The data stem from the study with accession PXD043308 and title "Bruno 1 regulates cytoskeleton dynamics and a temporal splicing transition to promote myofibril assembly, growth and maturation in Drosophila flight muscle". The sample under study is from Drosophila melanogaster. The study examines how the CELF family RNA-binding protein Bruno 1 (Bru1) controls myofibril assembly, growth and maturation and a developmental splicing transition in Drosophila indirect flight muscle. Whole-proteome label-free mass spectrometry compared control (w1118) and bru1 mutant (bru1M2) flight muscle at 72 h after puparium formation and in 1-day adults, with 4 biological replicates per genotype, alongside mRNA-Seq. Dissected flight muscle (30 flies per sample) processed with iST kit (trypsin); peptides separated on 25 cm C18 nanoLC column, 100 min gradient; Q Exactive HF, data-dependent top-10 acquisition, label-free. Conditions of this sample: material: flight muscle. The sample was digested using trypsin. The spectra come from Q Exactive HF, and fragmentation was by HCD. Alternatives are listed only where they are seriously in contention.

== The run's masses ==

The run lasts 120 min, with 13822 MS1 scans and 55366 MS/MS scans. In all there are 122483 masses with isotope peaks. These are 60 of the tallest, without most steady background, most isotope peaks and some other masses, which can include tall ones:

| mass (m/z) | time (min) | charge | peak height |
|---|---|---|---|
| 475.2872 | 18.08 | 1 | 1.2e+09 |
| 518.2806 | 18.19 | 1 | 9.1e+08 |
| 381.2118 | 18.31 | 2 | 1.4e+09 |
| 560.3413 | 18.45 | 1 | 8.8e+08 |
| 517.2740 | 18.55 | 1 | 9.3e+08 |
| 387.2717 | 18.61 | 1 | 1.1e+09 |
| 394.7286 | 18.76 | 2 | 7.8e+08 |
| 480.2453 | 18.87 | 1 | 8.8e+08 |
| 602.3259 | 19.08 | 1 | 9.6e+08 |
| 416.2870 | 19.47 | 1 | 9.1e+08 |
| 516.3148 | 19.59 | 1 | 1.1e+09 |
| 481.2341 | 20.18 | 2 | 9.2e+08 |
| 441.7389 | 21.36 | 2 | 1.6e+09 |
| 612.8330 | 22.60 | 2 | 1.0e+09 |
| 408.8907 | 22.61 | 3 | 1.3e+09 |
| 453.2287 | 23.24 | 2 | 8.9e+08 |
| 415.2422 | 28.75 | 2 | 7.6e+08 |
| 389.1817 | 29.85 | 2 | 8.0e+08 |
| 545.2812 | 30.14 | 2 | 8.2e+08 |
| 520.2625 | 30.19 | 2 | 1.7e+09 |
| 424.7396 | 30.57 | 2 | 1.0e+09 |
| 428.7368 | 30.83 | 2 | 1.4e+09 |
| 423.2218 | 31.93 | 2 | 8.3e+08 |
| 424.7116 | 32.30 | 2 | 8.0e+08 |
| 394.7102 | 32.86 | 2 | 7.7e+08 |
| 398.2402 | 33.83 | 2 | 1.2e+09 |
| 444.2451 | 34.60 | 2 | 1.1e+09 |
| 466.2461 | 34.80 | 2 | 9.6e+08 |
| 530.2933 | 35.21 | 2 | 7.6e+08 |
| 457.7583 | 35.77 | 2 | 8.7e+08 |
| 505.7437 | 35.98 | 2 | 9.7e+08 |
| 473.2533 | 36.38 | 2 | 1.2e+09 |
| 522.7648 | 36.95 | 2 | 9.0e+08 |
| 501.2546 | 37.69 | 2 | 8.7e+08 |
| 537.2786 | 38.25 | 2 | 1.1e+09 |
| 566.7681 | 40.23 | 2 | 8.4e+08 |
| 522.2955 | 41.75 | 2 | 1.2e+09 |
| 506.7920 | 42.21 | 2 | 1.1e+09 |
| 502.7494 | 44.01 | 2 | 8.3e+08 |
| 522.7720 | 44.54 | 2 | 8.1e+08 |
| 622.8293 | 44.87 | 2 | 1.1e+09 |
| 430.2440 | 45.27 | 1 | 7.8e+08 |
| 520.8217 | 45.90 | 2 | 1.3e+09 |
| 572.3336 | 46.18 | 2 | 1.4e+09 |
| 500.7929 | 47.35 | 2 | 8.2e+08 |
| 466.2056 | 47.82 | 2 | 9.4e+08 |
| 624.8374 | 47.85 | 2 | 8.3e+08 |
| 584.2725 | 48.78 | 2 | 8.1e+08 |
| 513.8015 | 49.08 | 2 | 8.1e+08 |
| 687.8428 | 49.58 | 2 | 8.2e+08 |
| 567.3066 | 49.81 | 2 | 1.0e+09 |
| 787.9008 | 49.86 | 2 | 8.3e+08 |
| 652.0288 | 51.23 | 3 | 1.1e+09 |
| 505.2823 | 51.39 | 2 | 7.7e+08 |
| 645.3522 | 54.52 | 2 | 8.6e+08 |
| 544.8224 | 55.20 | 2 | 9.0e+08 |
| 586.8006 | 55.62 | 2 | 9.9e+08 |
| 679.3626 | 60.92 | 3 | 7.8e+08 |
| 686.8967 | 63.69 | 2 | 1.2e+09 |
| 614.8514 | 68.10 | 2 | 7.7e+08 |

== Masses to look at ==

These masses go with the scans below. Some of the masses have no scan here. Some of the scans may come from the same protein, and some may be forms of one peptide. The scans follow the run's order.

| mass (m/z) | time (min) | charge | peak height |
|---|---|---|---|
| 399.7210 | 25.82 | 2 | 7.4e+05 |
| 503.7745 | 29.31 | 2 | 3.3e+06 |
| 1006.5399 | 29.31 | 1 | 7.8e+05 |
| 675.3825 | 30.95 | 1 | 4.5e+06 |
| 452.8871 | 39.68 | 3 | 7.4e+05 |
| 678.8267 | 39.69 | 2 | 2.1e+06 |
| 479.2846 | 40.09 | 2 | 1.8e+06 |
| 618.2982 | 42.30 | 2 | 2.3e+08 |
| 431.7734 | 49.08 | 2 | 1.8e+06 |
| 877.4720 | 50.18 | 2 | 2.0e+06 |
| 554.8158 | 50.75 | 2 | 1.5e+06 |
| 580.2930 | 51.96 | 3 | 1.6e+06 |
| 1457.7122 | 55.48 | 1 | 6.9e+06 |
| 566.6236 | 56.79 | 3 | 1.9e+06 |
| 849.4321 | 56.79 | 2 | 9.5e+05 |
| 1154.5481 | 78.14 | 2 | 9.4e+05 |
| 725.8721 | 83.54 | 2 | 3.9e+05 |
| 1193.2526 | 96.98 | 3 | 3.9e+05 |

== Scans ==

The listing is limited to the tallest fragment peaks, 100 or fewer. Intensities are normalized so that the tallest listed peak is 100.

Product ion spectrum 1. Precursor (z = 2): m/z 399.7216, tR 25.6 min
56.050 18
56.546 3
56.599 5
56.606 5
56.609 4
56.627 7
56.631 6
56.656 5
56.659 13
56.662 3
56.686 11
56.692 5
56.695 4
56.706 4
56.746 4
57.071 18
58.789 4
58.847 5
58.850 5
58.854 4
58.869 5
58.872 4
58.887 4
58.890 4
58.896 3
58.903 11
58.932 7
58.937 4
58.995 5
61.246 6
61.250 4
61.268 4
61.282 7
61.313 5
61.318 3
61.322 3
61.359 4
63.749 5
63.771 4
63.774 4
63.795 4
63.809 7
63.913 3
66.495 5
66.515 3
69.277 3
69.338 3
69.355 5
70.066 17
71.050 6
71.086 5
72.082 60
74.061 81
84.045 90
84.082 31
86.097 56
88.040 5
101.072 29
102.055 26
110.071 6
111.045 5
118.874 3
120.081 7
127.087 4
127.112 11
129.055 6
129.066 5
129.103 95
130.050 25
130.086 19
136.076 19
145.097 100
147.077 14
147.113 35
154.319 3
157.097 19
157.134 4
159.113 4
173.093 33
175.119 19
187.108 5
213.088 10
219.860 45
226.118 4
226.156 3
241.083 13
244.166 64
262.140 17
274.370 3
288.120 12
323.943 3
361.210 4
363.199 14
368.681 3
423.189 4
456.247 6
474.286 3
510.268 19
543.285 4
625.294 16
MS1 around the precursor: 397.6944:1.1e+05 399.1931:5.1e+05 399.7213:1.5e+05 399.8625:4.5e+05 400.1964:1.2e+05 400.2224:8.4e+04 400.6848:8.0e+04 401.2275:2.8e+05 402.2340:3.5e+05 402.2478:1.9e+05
Match: GVVSPDPK
Estimated confidence: 60%
Alternative assignments: none
Protein: Endoribonuclease Arlr (Arlr, Q9VZ49), if the peptide is right
Fragment ions: {"y1 +K": 147.113, "y2 +P": 244.166, "y4 +PD": 456.247, "y5 +S": 543.285, "b2 +GV": 157.097, "y1-NH3": 130.086, "y2-H2O": 226.156, "a2": 129.103, "P immonium": 70.066, "V immonium": 72.082, "K-NH3 immonium": 84.082, "D immonium": 88.040}
Further peaks fit a co-eluting peptide: TADFTSR, charge 2, m/z 399.19; its peaks: b2 173.093, y1 175.119, b3 288.120, y3 363.199, y4 510.268, y5 625.294

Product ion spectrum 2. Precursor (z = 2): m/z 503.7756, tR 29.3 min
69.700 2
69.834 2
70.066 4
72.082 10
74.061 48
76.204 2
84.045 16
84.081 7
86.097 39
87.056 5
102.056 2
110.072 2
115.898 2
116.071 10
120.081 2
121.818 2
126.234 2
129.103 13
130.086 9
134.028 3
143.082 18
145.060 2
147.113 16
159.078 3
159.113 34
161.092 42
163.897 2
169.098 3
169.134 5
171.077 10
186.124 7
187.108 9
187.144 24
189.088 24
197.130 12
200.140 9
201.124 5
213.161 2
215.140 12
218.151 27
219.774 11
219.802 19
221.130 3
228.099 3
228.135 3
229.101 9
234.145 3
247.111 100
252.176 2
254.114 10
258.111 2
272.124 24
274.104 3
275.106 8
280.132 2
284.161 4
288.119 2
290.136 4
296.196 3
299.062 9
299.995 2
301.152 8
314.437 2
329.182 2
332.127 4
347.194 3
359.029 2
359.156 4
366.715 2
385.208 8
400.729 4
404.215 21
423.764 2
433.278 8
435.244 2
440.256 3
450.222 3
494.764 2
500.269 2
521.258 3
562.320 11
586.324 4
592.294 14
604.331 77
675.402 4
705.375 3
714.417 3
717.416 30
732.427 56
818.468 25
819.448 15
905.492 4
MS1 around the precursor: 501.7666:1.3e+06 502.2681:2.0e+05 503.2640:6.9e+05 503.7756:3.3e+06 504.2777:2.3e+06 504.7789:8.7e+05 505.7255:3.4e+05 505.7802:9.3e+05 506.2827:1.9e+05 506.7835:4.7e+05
Match: TSTLVTGEAK
Estimated confidence: 99%
Alternative assignments: none
Protein: LD45607p (CG31879, Q7KTG0)
Fragment ions: {"y1 +K": 147.113, "y2 +A": 218.151, "y3 +E": 347.194, "y4 +G": 404.215, "y6 +VT": 604.331, "y7 +L": 717.416, "y8 +T": 818.468, "y9 +S": 905.492, "b2 +TS": 189.088, "b3 +T": 290.136, "y1-H2O": 129.103, "y1-NH3": 130.086, "y2-H2O": 200.140, "y2-NH3": 201.124, "y3-H2O": 329.182, "y6-H2O": 586.324, "y8-H2O++": 400.729, "b2-H2O": 171.077, "b3-H2O": 272.124, "b4-H2O": 385.208, "a1": 74.061, "a2": 161.092, "precursor-H2O++": 494.764, "int TG": 159.078, "int TL-CO": 187.144, "int TL-H2O": 197.130, "int LV": 213.161, "int TL": 215.140, "int GEA": 258.111, "int TGE": 288.119, "int TGEA": 359.156, "V immonium": 72.082, "E-H2O immonium": 84.045, "K-NH3 immonium": 84.081, "L/I immonium": 86.097, "E immonium": 102.056}

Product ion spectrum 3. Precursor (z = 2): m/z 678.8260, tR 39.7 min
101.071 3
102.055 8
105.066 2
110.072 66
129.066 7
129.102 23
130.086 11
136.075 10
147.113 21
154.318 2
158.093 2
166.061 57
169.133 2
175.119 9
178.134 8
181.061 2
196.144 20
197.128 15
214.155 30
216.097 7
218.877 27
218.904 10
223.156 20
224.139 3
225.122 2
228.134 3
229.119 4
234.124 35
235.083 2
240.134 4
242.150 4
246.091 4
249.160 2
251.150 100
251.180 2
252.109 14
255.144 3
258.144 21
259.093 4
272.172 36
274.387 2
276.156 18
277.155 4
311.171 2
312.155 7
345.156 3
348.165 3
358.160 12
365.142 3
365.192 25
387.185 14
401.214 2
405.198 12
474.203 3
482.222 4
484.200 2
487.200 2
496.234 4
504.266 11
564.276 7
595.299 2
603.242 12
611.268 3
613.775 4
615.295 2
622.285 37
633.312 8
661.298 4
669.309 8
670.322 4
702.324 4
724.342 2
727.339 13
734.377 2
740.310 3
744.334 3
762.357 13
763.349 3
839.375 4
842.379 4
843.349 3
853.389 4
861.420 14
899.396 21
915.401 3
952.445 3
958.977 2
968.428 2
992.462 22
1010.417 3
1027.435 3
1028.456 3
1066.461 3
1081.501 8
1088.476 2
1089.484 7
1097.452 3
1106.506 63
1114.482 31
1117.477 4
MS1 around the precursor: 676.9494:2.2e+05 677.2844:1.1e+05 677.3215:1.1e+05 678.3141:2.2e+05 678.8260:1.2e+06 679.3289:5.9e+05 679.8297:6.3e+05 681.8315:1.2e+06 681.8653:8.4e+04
Match: IHNMVEEVEEK
Estimated confidence: 99%
Alternative assignments: none
Protein: Transmembrane GTPase Marf (Marf, Q7YU24)
Fragment ions: {"y1 +K": 147.113, "y2 +E": 276.156, "y3 +E": 405.198, "y4 +V": 504.266, "y5 +E": 633.312, "y6 +E": 762.357, "y7 +V": 861.420, "y8 +M": 992.462, "y9 +N": 1106.506, "y10++ +H": 622.285, "b2 +IH": 251.150, "b3 +N": 365.192, "b4 +M": 496.234, "b5 +V": 595.299, "b6 +E": 724.342, "b7 +E": 853.389, "b9 +VE": 1081.501, "y1-H2O": 129.102, "y1-NH3": 130.086, "y2-H2O": 258.144, "y3-H2O": 387.185, "y5-H2O": 615.295, "y6-H2O": 744.334, "y9-NH3": 1089.484, "y10-NH3++": 613.775, "b3-NH3": 348.165, "a2": 223.156, "int VE": 229.119, "int NM": 246.091, "int HN": 252.109, "int EE": 259.093, "int NMV": 345.156, "int VEE": 358.160, "int NMVE": 474.203, "int HNMV": 482.222, "E immonium": 102.055, "H immonium": 110.072}

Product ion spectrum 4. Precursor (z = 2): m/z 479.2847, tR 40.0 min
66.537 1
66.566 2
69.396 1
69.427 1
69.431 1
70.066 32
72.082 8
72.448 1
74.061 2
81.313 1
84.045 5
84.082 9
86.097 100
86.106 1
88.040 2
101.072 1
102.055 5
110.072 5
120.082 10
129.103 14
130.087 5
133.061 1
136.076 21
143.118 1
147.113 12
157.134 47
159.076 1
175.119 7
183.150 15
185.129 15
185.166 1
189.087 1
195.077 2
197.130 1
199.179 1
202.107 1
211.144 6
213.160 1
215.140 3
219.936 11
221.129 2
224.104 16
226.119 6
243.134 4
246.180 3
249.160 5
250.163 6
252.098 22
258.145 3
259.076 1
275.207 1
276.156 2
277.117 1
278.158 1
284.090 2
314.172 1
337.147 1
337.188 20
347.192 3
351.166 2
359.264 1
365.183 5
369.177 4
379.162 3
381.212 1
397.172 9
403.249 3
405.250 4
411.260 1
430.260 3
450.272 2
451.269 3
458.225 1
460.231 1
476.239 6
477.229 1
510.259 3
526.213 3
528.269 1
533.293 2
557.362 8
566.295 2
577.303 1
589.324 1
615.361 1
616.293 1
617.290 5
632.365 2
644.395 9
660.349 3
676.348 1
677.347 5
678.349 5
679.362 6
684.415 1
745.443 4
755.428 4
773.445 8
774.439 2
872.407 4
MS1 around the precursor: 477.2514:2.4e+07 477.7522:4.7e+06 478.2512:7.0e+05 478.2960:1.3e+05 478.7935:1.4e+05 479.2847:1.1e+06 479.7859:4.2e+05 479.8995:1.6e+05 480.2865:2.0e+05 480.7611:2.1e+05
Match: ALESPTIVK
Estimated confidence: 99%
Alternative assignments: none
Protein: Endoribonuclease Arlr (Arlr, Q9VZ49)
Fragment ions: {"y1 +K": 147.113, "y2 +V": 246.180, "y3 +I": 359.264, "y5 +PT": 557.362, "y6 +S": 644.395, "y7 +E": 773.445, "b2 +AL": 185.129, "b3 +E": 314.172, "y1-H2O": 129.103, "y1-NH3": 130.087, "y7-H2O": 755.428, "a2": 157.134, "int IV-CO": 185.166, "int TI-H2O": 197.130, "int IV": 213.160, "int TI": 215.140, "int LE": 243.134, "int PTIV": 411.260, "P immonium": 70.066, "V immonium": 72.082, "T immonium": 74.061, "E-H2O immonium": 84.045, "K-NH3 immonium": 84.082, "L/I immonium": 86.097, "E immonium": 102.055}

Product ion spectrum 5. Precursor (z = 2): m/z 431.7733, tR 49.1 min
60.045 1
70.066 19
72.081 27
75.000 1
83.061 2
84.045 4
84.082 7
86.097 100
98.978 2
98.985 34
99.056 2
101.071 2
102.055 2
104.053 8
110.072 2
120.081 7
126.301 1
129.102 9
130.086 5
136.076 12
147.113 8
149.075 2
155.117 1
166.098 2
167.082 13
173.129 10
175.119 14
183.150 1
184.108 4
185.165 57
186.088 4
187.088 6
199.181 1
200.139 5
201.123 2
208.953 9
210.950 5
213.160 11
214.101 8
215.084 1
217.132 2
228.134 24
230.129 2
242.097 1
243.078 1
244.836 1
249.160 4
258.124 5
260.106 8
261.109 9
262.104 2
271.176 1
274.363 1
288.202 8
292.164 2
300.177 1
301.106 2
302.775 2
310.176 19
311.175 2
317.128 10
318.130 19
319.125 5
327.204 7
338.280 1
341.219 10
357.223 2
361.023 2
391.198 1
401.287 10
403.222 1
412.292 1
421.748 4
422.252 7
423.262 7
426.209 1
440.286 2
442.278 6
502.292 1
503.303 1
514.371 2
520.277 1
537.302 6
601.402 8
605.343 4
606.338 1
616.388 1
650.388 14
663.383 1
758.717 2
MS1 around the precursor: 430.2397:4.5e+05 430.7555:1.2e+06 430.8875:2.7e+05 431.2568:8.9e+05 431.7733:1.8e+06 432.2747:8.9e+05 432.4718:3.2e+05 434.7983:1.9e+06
Match: LVLNIYK
Estimated confidence: 99%
Alternative assignments: none
Protein: Transmembrane GTPase Marf (Marf, Q7YU24)
Fragment ions: {"y1 +K": 147.113, "y2 +Y": 310.176, "y3 +I": 423.262, "y4 +N": 537.302, "y5 +L": 650.388, "b2 +LV": 213.160, "b4 +LN": 440.286, "y1-H2O": 129.102, "y1-NH3": 130.086, "y2-H2O": 292.164, "y4-NH3": 520.277, "a2": 185.165, "a4": 412.292, "int LN-CO": 200.139, "int LN": 228.134, "int VLN": 327.204, "int LNI": 341.219, "int NIY": 391.198, "V immonium": 72.081, "K-NH3 immonium": 84.082, "L/I immonium": 86.097, "Y immonium": 136.076}

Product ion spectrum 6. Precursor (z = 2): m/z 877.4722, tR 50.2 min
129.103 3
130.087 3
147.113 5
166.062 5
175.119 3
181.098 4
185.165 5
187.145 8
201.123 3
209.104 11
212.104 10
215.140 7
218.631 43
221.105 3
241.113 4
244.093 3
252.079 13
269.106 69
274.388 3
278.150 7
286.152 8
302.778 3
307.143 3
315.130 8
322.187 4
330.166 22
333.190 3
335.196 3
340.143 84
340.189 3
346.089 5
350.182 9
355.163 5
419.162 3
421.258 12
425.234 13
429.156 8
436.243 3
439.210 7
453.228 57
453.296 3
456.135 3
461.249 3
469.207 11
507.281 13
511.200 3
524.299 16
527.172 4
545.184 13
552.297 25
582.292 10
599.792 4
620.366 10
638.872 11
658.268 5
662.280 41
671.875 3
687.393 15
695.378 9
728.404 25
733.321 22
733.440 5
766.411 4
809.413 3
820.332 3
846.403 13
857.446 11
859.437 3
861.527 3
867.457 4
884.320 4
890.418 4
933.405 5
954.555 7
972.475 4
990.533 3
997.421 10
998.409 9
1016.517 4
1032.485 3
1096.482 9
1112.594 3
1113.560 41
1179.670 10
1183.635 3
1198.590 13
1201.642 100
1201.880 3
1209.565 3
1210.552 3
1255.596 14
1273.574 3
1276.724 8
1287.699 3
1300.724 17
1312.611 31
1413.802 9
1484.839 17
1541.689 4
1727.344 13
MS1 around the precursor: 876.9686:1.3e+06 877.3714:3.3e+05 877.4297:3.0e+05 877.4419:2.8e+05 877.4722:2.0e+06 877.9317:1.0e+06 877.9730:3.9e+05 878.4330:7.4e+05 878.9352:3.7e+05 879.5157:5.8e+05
Match: MHALVPNEQLLATSTK with an M+1 precursor
Estimated confidence: 99%
Alternative assignments: none
Protein: Transmembrane GTPase Marf (Marf, Q7YU24)
Fragment ions: {"y1 +K": 147.113, "y3 +ST": 335.196, "y4 +T": 436.243, "y5 +A": 507.281, "y6 +L": 620.366, "y7 +L": 733.440, "y9 +EQ": 990.533, "y11 +PN": 1201.642, "y12 +V": 1300.724, "y13 +L": 1413.802, "y14 +A": 1484.839, "b2 +MH": 269.106, "b3 +A": 340.143, "b4 +L": 453.228, "b5 +V": 552.297, "y1-H2O": 129.103, "y1-NH3": 130.087, "y11-H2O": 1183.635, "a2": 241.113, "a4": 425.234, "int HAL": 322.187, "int HALV": 421.258, "int PNEQ": 469.207, "int PNEQL": 582.292, "int PNEQLL": 695.378}

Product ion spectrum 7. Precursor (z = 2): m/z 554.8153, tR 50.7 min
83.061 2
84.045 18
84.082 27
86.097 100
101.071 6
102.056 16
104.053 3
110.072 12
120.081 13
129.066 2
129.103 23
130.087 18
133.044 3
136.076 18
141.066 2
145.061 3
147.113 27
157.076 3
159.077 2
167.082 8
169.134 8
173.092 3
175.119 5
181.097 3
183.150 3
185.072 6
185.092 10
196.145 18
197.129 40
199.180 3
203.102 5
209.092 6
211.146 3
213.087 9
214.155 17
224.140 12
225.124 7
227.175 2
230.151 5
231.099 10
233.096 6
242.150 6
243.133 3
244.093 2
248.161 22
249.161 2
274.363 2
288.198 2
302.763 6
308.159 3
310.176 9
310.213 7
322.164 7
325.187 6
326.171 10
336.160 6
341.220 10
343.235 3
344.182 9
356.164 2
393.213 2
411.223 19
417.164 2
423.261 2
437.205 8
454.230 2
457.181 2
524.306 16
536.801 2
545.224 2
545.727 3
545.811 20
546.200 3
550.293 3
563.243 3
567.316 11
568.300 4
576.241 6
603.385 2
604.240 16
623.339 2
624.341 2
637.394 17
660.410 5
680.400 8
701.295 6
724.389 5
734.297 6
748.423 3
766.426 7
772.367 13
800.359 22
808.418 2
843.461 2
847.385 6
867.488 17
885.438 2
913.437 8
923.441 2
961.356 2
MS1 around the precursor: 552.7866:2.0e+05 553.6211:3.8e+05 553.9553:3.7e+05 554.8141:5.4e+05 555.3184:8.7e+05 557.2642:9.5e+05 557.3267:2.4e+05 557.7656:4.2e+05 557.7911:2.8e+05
Match: QLTELLYTK
Estimated confidence: 99%
Alternative assignments: none
Protein: Endoribonuclease Arlr (Arlr, Q9VZ49)
Fragment ions: {"y1 +K": 147.113, "y2 +T": 248.161, "y3 +Y": 411.223, "y4 +L": 524.306, "y5 +L": 637.394, "y6 +E": 766.426, "y7 +T": 867.488, "b2 +QL": 242.150, "y1-H2O": 129.103, "y1-NH3": 130.087, "y2-H2O": 230.151, "y3-H2O": 393.213, "y6-H2O": 748.423, "b2-H2O": 224.140, "b2-NH3": 225.124, "b3-H2O": 325.187, "b3-NH3": 326.171, "b4-H2O": 454.230, "b5-H2O": 567.316, "b5-NH3": 568.300, "b6-H2O": 680.400, "b7-H2O": 843.461, "a1": 101.071, "a2": 214.155, "precursor-H2O++": 545.811, "int LL-CO": 199.180, "int TE-CO": 203.102, "int TE-H2O": 213.087, "int LL": 227.175, "int TE": 231.099, "int EL": 243.133, "int LTE": 344.182, "E-H2O immonium": 84.045, "K-NH3 immonium": 84.082, "L/I immonium": 86.097, "E immonium": 102.056, "Y immonium": 136.076}

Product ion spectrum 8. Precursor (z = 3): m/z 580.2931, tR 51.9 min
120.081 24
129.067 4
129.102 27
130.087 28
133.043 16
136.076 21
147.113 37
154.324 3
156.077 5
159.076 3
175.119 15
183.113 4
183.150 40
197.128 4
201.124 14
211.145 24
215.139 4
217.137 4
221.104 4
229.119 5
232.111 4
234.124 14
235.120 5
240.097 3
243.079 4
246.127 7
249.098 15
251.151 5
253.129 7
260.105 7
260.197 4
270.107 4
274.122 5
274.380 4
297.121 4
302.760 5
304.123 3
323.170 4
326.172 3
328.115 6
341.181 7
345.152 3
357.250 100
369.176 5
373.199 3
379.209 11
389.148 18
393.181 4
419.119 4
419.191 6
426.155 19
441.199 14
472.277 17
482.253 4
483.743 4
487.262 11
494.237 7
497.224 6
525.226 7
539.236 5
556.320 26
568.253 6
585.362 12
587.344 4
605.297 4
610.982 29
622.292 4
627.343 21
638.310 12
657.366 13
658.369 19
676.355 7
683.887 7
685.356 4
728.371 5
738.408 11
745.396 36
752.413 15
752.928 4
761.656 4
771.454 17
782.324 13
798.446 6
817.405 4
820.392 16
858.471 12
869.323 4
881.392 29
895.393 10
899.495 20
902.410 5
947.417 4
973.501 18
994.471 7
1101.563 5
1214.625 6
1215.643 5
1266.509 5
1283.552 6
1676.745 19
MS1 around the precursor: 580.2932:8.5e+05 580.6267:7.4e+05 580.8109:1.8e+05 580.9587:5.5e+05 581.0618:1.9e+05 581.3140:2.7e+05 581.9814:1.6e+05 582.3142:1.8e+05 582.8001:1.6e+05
Match: unassigned

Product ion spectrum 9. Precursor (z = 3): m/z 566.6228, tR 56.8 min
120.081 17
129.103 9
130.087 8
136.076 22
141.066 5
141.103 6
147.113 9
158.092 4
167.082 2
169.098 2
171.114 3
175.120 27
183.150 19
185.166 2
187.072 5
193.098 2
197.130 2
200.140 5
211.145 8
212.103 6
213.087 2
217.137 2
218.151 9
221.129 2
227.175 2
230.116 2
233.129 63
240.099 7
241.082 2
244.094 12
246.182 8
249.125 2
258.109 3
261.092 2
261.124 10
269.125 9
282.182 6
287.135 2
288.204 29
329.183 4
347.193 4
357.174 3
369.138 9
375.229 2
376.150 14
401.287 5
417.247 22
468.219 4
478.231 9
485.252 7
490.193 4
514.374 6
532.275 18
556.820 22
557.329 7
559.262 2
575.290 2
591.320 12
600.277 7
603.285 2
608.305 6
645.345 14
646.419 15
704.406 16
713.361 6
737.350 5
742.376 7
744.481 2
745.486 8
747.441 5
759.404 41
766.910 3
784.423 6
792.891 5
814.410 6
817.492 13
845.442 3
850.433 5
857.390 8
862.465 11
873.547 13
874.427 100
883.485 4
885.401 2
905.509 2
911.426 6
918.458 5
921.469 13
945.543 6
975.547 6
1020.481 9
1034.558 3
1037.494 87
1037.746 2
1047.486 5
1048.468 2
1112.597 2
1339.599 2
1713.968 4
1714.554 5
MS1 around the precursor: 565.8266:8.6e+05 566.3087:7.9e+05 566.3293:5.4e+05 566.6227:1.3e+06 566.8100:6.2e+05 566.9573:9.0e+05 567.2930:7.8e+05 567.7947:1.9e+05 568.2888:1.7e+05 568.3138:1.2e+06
Match: IGSSGFEHVFVYEVK
Estimated confidence: 90%
Alternative assignments: none
Protein: Endoribonuclease Arlr (Arlr, Q9VZ49)
Fragment ions: {"y1 +K": 147.113, "y2 +V": 246.182, "y3 +E": 375.229, "y6 +FVY": 784.423, "y7 +V": 883.485, "y9++ +EH": 575.290, "y14++": 792.891, "b2 +IG": 171.114, "y1-H2O": 129.103, "y1-NH3": 130.087, "F immonium": 120.081, "Y immonium": 136.076}
Further peaks fit a co-eluting peptide: ADGALLLMEAK, charge 2, m/z 566.31; its peaks: b2 187.072, y2 218.151, b3 244.094, y3 347.193, y4 478.231, y5 591.320, y6 704.406, y7 817.492, y9 945.543

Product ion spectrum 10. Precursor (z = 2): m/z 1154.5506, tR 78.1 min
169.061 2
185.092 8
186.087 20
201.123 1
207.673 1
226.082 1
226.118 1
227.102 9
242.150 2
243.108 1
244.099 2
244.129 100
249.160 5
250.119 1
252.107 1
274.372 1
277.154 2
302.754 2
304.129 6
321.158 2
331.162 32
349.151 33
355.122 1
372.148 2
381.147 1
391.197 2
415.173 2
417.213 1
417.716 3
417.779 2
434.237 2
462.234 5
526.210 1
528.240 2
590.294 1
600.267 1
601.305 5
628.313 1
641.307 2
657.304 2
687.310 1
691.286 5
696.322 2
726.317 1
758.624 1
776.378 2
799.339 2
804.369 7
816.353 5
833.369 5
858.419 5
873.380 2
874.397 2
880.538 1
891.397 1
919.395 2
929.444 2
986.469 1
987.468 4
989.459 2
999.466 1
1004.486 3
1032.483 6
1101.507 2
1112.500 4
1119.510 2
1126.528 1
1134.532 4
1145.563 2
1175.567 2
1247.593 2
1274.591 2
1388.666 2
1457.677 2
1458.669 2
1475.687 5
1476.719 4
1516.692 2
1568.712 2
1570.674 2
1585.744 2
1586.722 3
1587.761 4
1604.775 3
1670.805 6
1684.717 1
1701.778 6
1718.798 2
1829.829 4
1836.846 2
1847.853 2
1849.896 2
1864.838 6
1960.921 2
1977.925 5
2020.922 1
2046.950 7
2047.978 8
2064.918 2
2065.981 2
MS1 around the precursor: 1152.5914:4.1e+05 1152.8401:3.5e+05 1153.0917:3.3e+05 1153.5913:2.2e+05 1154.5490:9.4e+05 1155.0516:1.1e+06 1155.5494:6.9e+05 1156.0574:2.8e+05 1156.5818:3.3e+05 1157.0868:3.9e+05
Match: ANYIQNELDIFEHNYISPQ
Estimated confidence: 99%
Alternative assignments: none
Protein: Transmembrane GTPase Marf (Marf, Q7YU24)
Fragment ions: {"y2 +PQ": 244.129, "y3 +S": 331.162, "y7": 858.419, "y8 +E": 987.468, "y9 +F": 1134.532, "y10 +I": 1247.593, "y12 +LD": 1475.687, "y13 +E": 1604.775, "y14 +N": 1718.798, "b2 +AN": 186.087, "b3 +Y": 349.151, "b4 +I": 462.234, "b5 +Q": 590.294, "b7 +NE": 833.369, "b13": 1587.761, "b14 +N": 1701.778, "b15 +Y": 1864.838, "b16 +I": 1977.925, "b16++": 989.459, "y2-H2O": 226.118, "y2-NH3": 227.102, "y12-H2O": 1457.677, "y12-NH3": 1458.669, "y13-H2O": 1586.722, "y15-NH3": 1829.829, "b2-NH3": 169.061, "b6-NH3": 687.310, "b7-NH3": 816.353, "b8-NH3": 929.444, "b15-NH3": 1847.853, "b16-NH3": 1960.921, "b17-H2O": 2046.950, "b17-NH3": 2047.978, "a3": 321.158, "a4": 434.237, "a15": 1836.846, "precursor-H2O++": 1145.563, "int SP": 185.092, "int IS": 201.123, "int IQ": 242.150, "int QN": 243.108, "int YI-CO": 249.160, "int HN": 252.107, "int YI": 277.154, "int NYI": 391.197, "int HNY": 415.173}

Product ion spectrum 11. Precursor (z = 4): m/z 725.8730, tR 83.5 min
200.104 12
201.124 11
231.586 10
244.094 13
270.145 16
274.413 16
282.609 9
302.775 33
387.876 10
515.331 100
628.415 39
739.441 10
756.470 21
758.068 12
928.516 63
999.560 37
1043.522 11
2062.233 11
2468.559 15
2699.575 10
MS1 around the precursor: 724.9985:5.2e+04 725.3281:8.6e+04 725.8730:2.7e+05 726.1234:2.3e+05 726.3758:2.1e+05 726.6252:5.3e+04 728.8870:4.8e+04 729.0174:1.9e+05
Match: not identified

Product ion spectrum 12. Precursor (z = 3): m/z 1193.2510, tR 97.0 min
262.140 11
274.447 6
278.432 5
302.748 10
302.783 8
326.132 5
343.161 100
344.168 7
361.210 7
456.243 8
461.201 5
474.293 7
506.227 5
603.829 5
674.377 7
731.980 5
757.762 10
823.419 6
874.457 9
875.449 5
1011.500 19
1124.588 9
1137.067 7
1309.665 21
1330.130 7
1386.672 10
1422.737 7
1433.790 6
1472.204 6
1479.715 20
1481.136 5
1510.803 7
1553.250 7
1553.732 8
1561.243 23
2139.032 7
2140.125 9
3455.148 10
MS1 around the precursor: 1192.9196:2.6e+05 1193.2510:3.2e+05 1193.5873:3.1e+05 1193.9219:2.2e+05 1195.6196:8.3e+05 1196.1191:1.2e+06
Match: INDIYGEIEEYVHETTTFINALHAEAEIVDK with an M+1 precursor
Estimated confidence: 99%
Alternative assignments: none
Protein: Transmembrane GTPase Marf (Marf, Q7YU24)
Fragment ions: {"y2 +DK": 262.140, "y3 +V": 361.210, "y4 +I": 474.293, "y6 +AE": 674.377, "y8 +AE": 874.457, "y9 +H": 1011.500, "y10 +L": 1124.588, "y12 +NA": 1309.665, "y13 +I": 1422.737, "y19": 2139.032, "y23++": 1330.130, "y24++ +I": 1386.672, "y26++ +GE": 1479.715, "y27++ +Y": 1561.243, "b3 +IND": 343.161, "b4 +I": 456.243, "b3-NH3": 326.132}

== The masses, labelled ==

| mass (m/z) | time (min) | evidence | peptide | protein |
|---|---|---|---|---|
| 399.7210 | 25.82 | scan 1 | GVVSPDPK (uncertain) | Arlr, if the peptide is right |
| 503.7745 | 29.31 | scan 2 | TSTLVTGEAK | LD45607p (Q7KTG0) |
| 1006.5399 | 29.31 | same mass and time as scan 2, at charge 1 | TSTLVTGEAK | LD45607p (Q7KTG0) |
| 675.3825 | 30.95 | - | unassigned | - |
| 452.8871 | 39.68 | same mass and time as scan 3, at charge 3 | IHNMVEEVEEK | Marf |
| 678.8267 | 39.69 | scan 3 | IHNMVEEVEEK | Marf |
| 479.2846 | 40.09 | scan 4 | ALESPTIVK | Arlr |
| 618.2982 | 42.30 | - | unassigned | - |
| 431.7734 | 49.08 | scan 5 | LVLNIYK | Marf |
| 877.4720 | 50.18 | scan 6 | MHALVPNEQLLATSTK with an M+1 precursor | Marf |
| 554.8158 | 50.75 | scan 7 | QLTELLYTK | Arlr |
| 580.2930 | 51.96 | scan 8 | unassigned | - |
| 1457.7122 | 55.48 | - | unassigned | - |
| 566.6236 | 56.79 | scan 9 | IGSSGFEHVFVYEVK | Arlr |
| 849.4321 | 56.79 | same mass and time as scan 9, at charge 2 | IGSSGFEHVFVYEVK | Arlr |
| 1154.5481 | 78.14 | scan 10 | ANYIQNELDIFEHNYISPQ | Marf |
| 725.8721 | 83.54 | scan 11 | unassigned | - |
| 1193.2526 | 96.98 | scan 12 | INDIYGEIEEYVHETTTFINALHAEAEIVDK with an M+1 precursor | Marf |

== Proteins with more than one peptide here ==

- Scans 3, 5, 6, 10 and 12: 5 peptides of Transmembrane GTPase Marf (Marf, Q7YU24). These scans cover residues 83-113, 459-469, 497-503, 541-556 and 792-810 of its 810 residues.
- Scans 4, 7 and 9: 3 peptides of Endoribonuclease Arlr (Arlr, Q9VZ49). These scans cover residues 335-343, 380-388 and 466-480 of its 592 residues. Scan 1 may belong here too.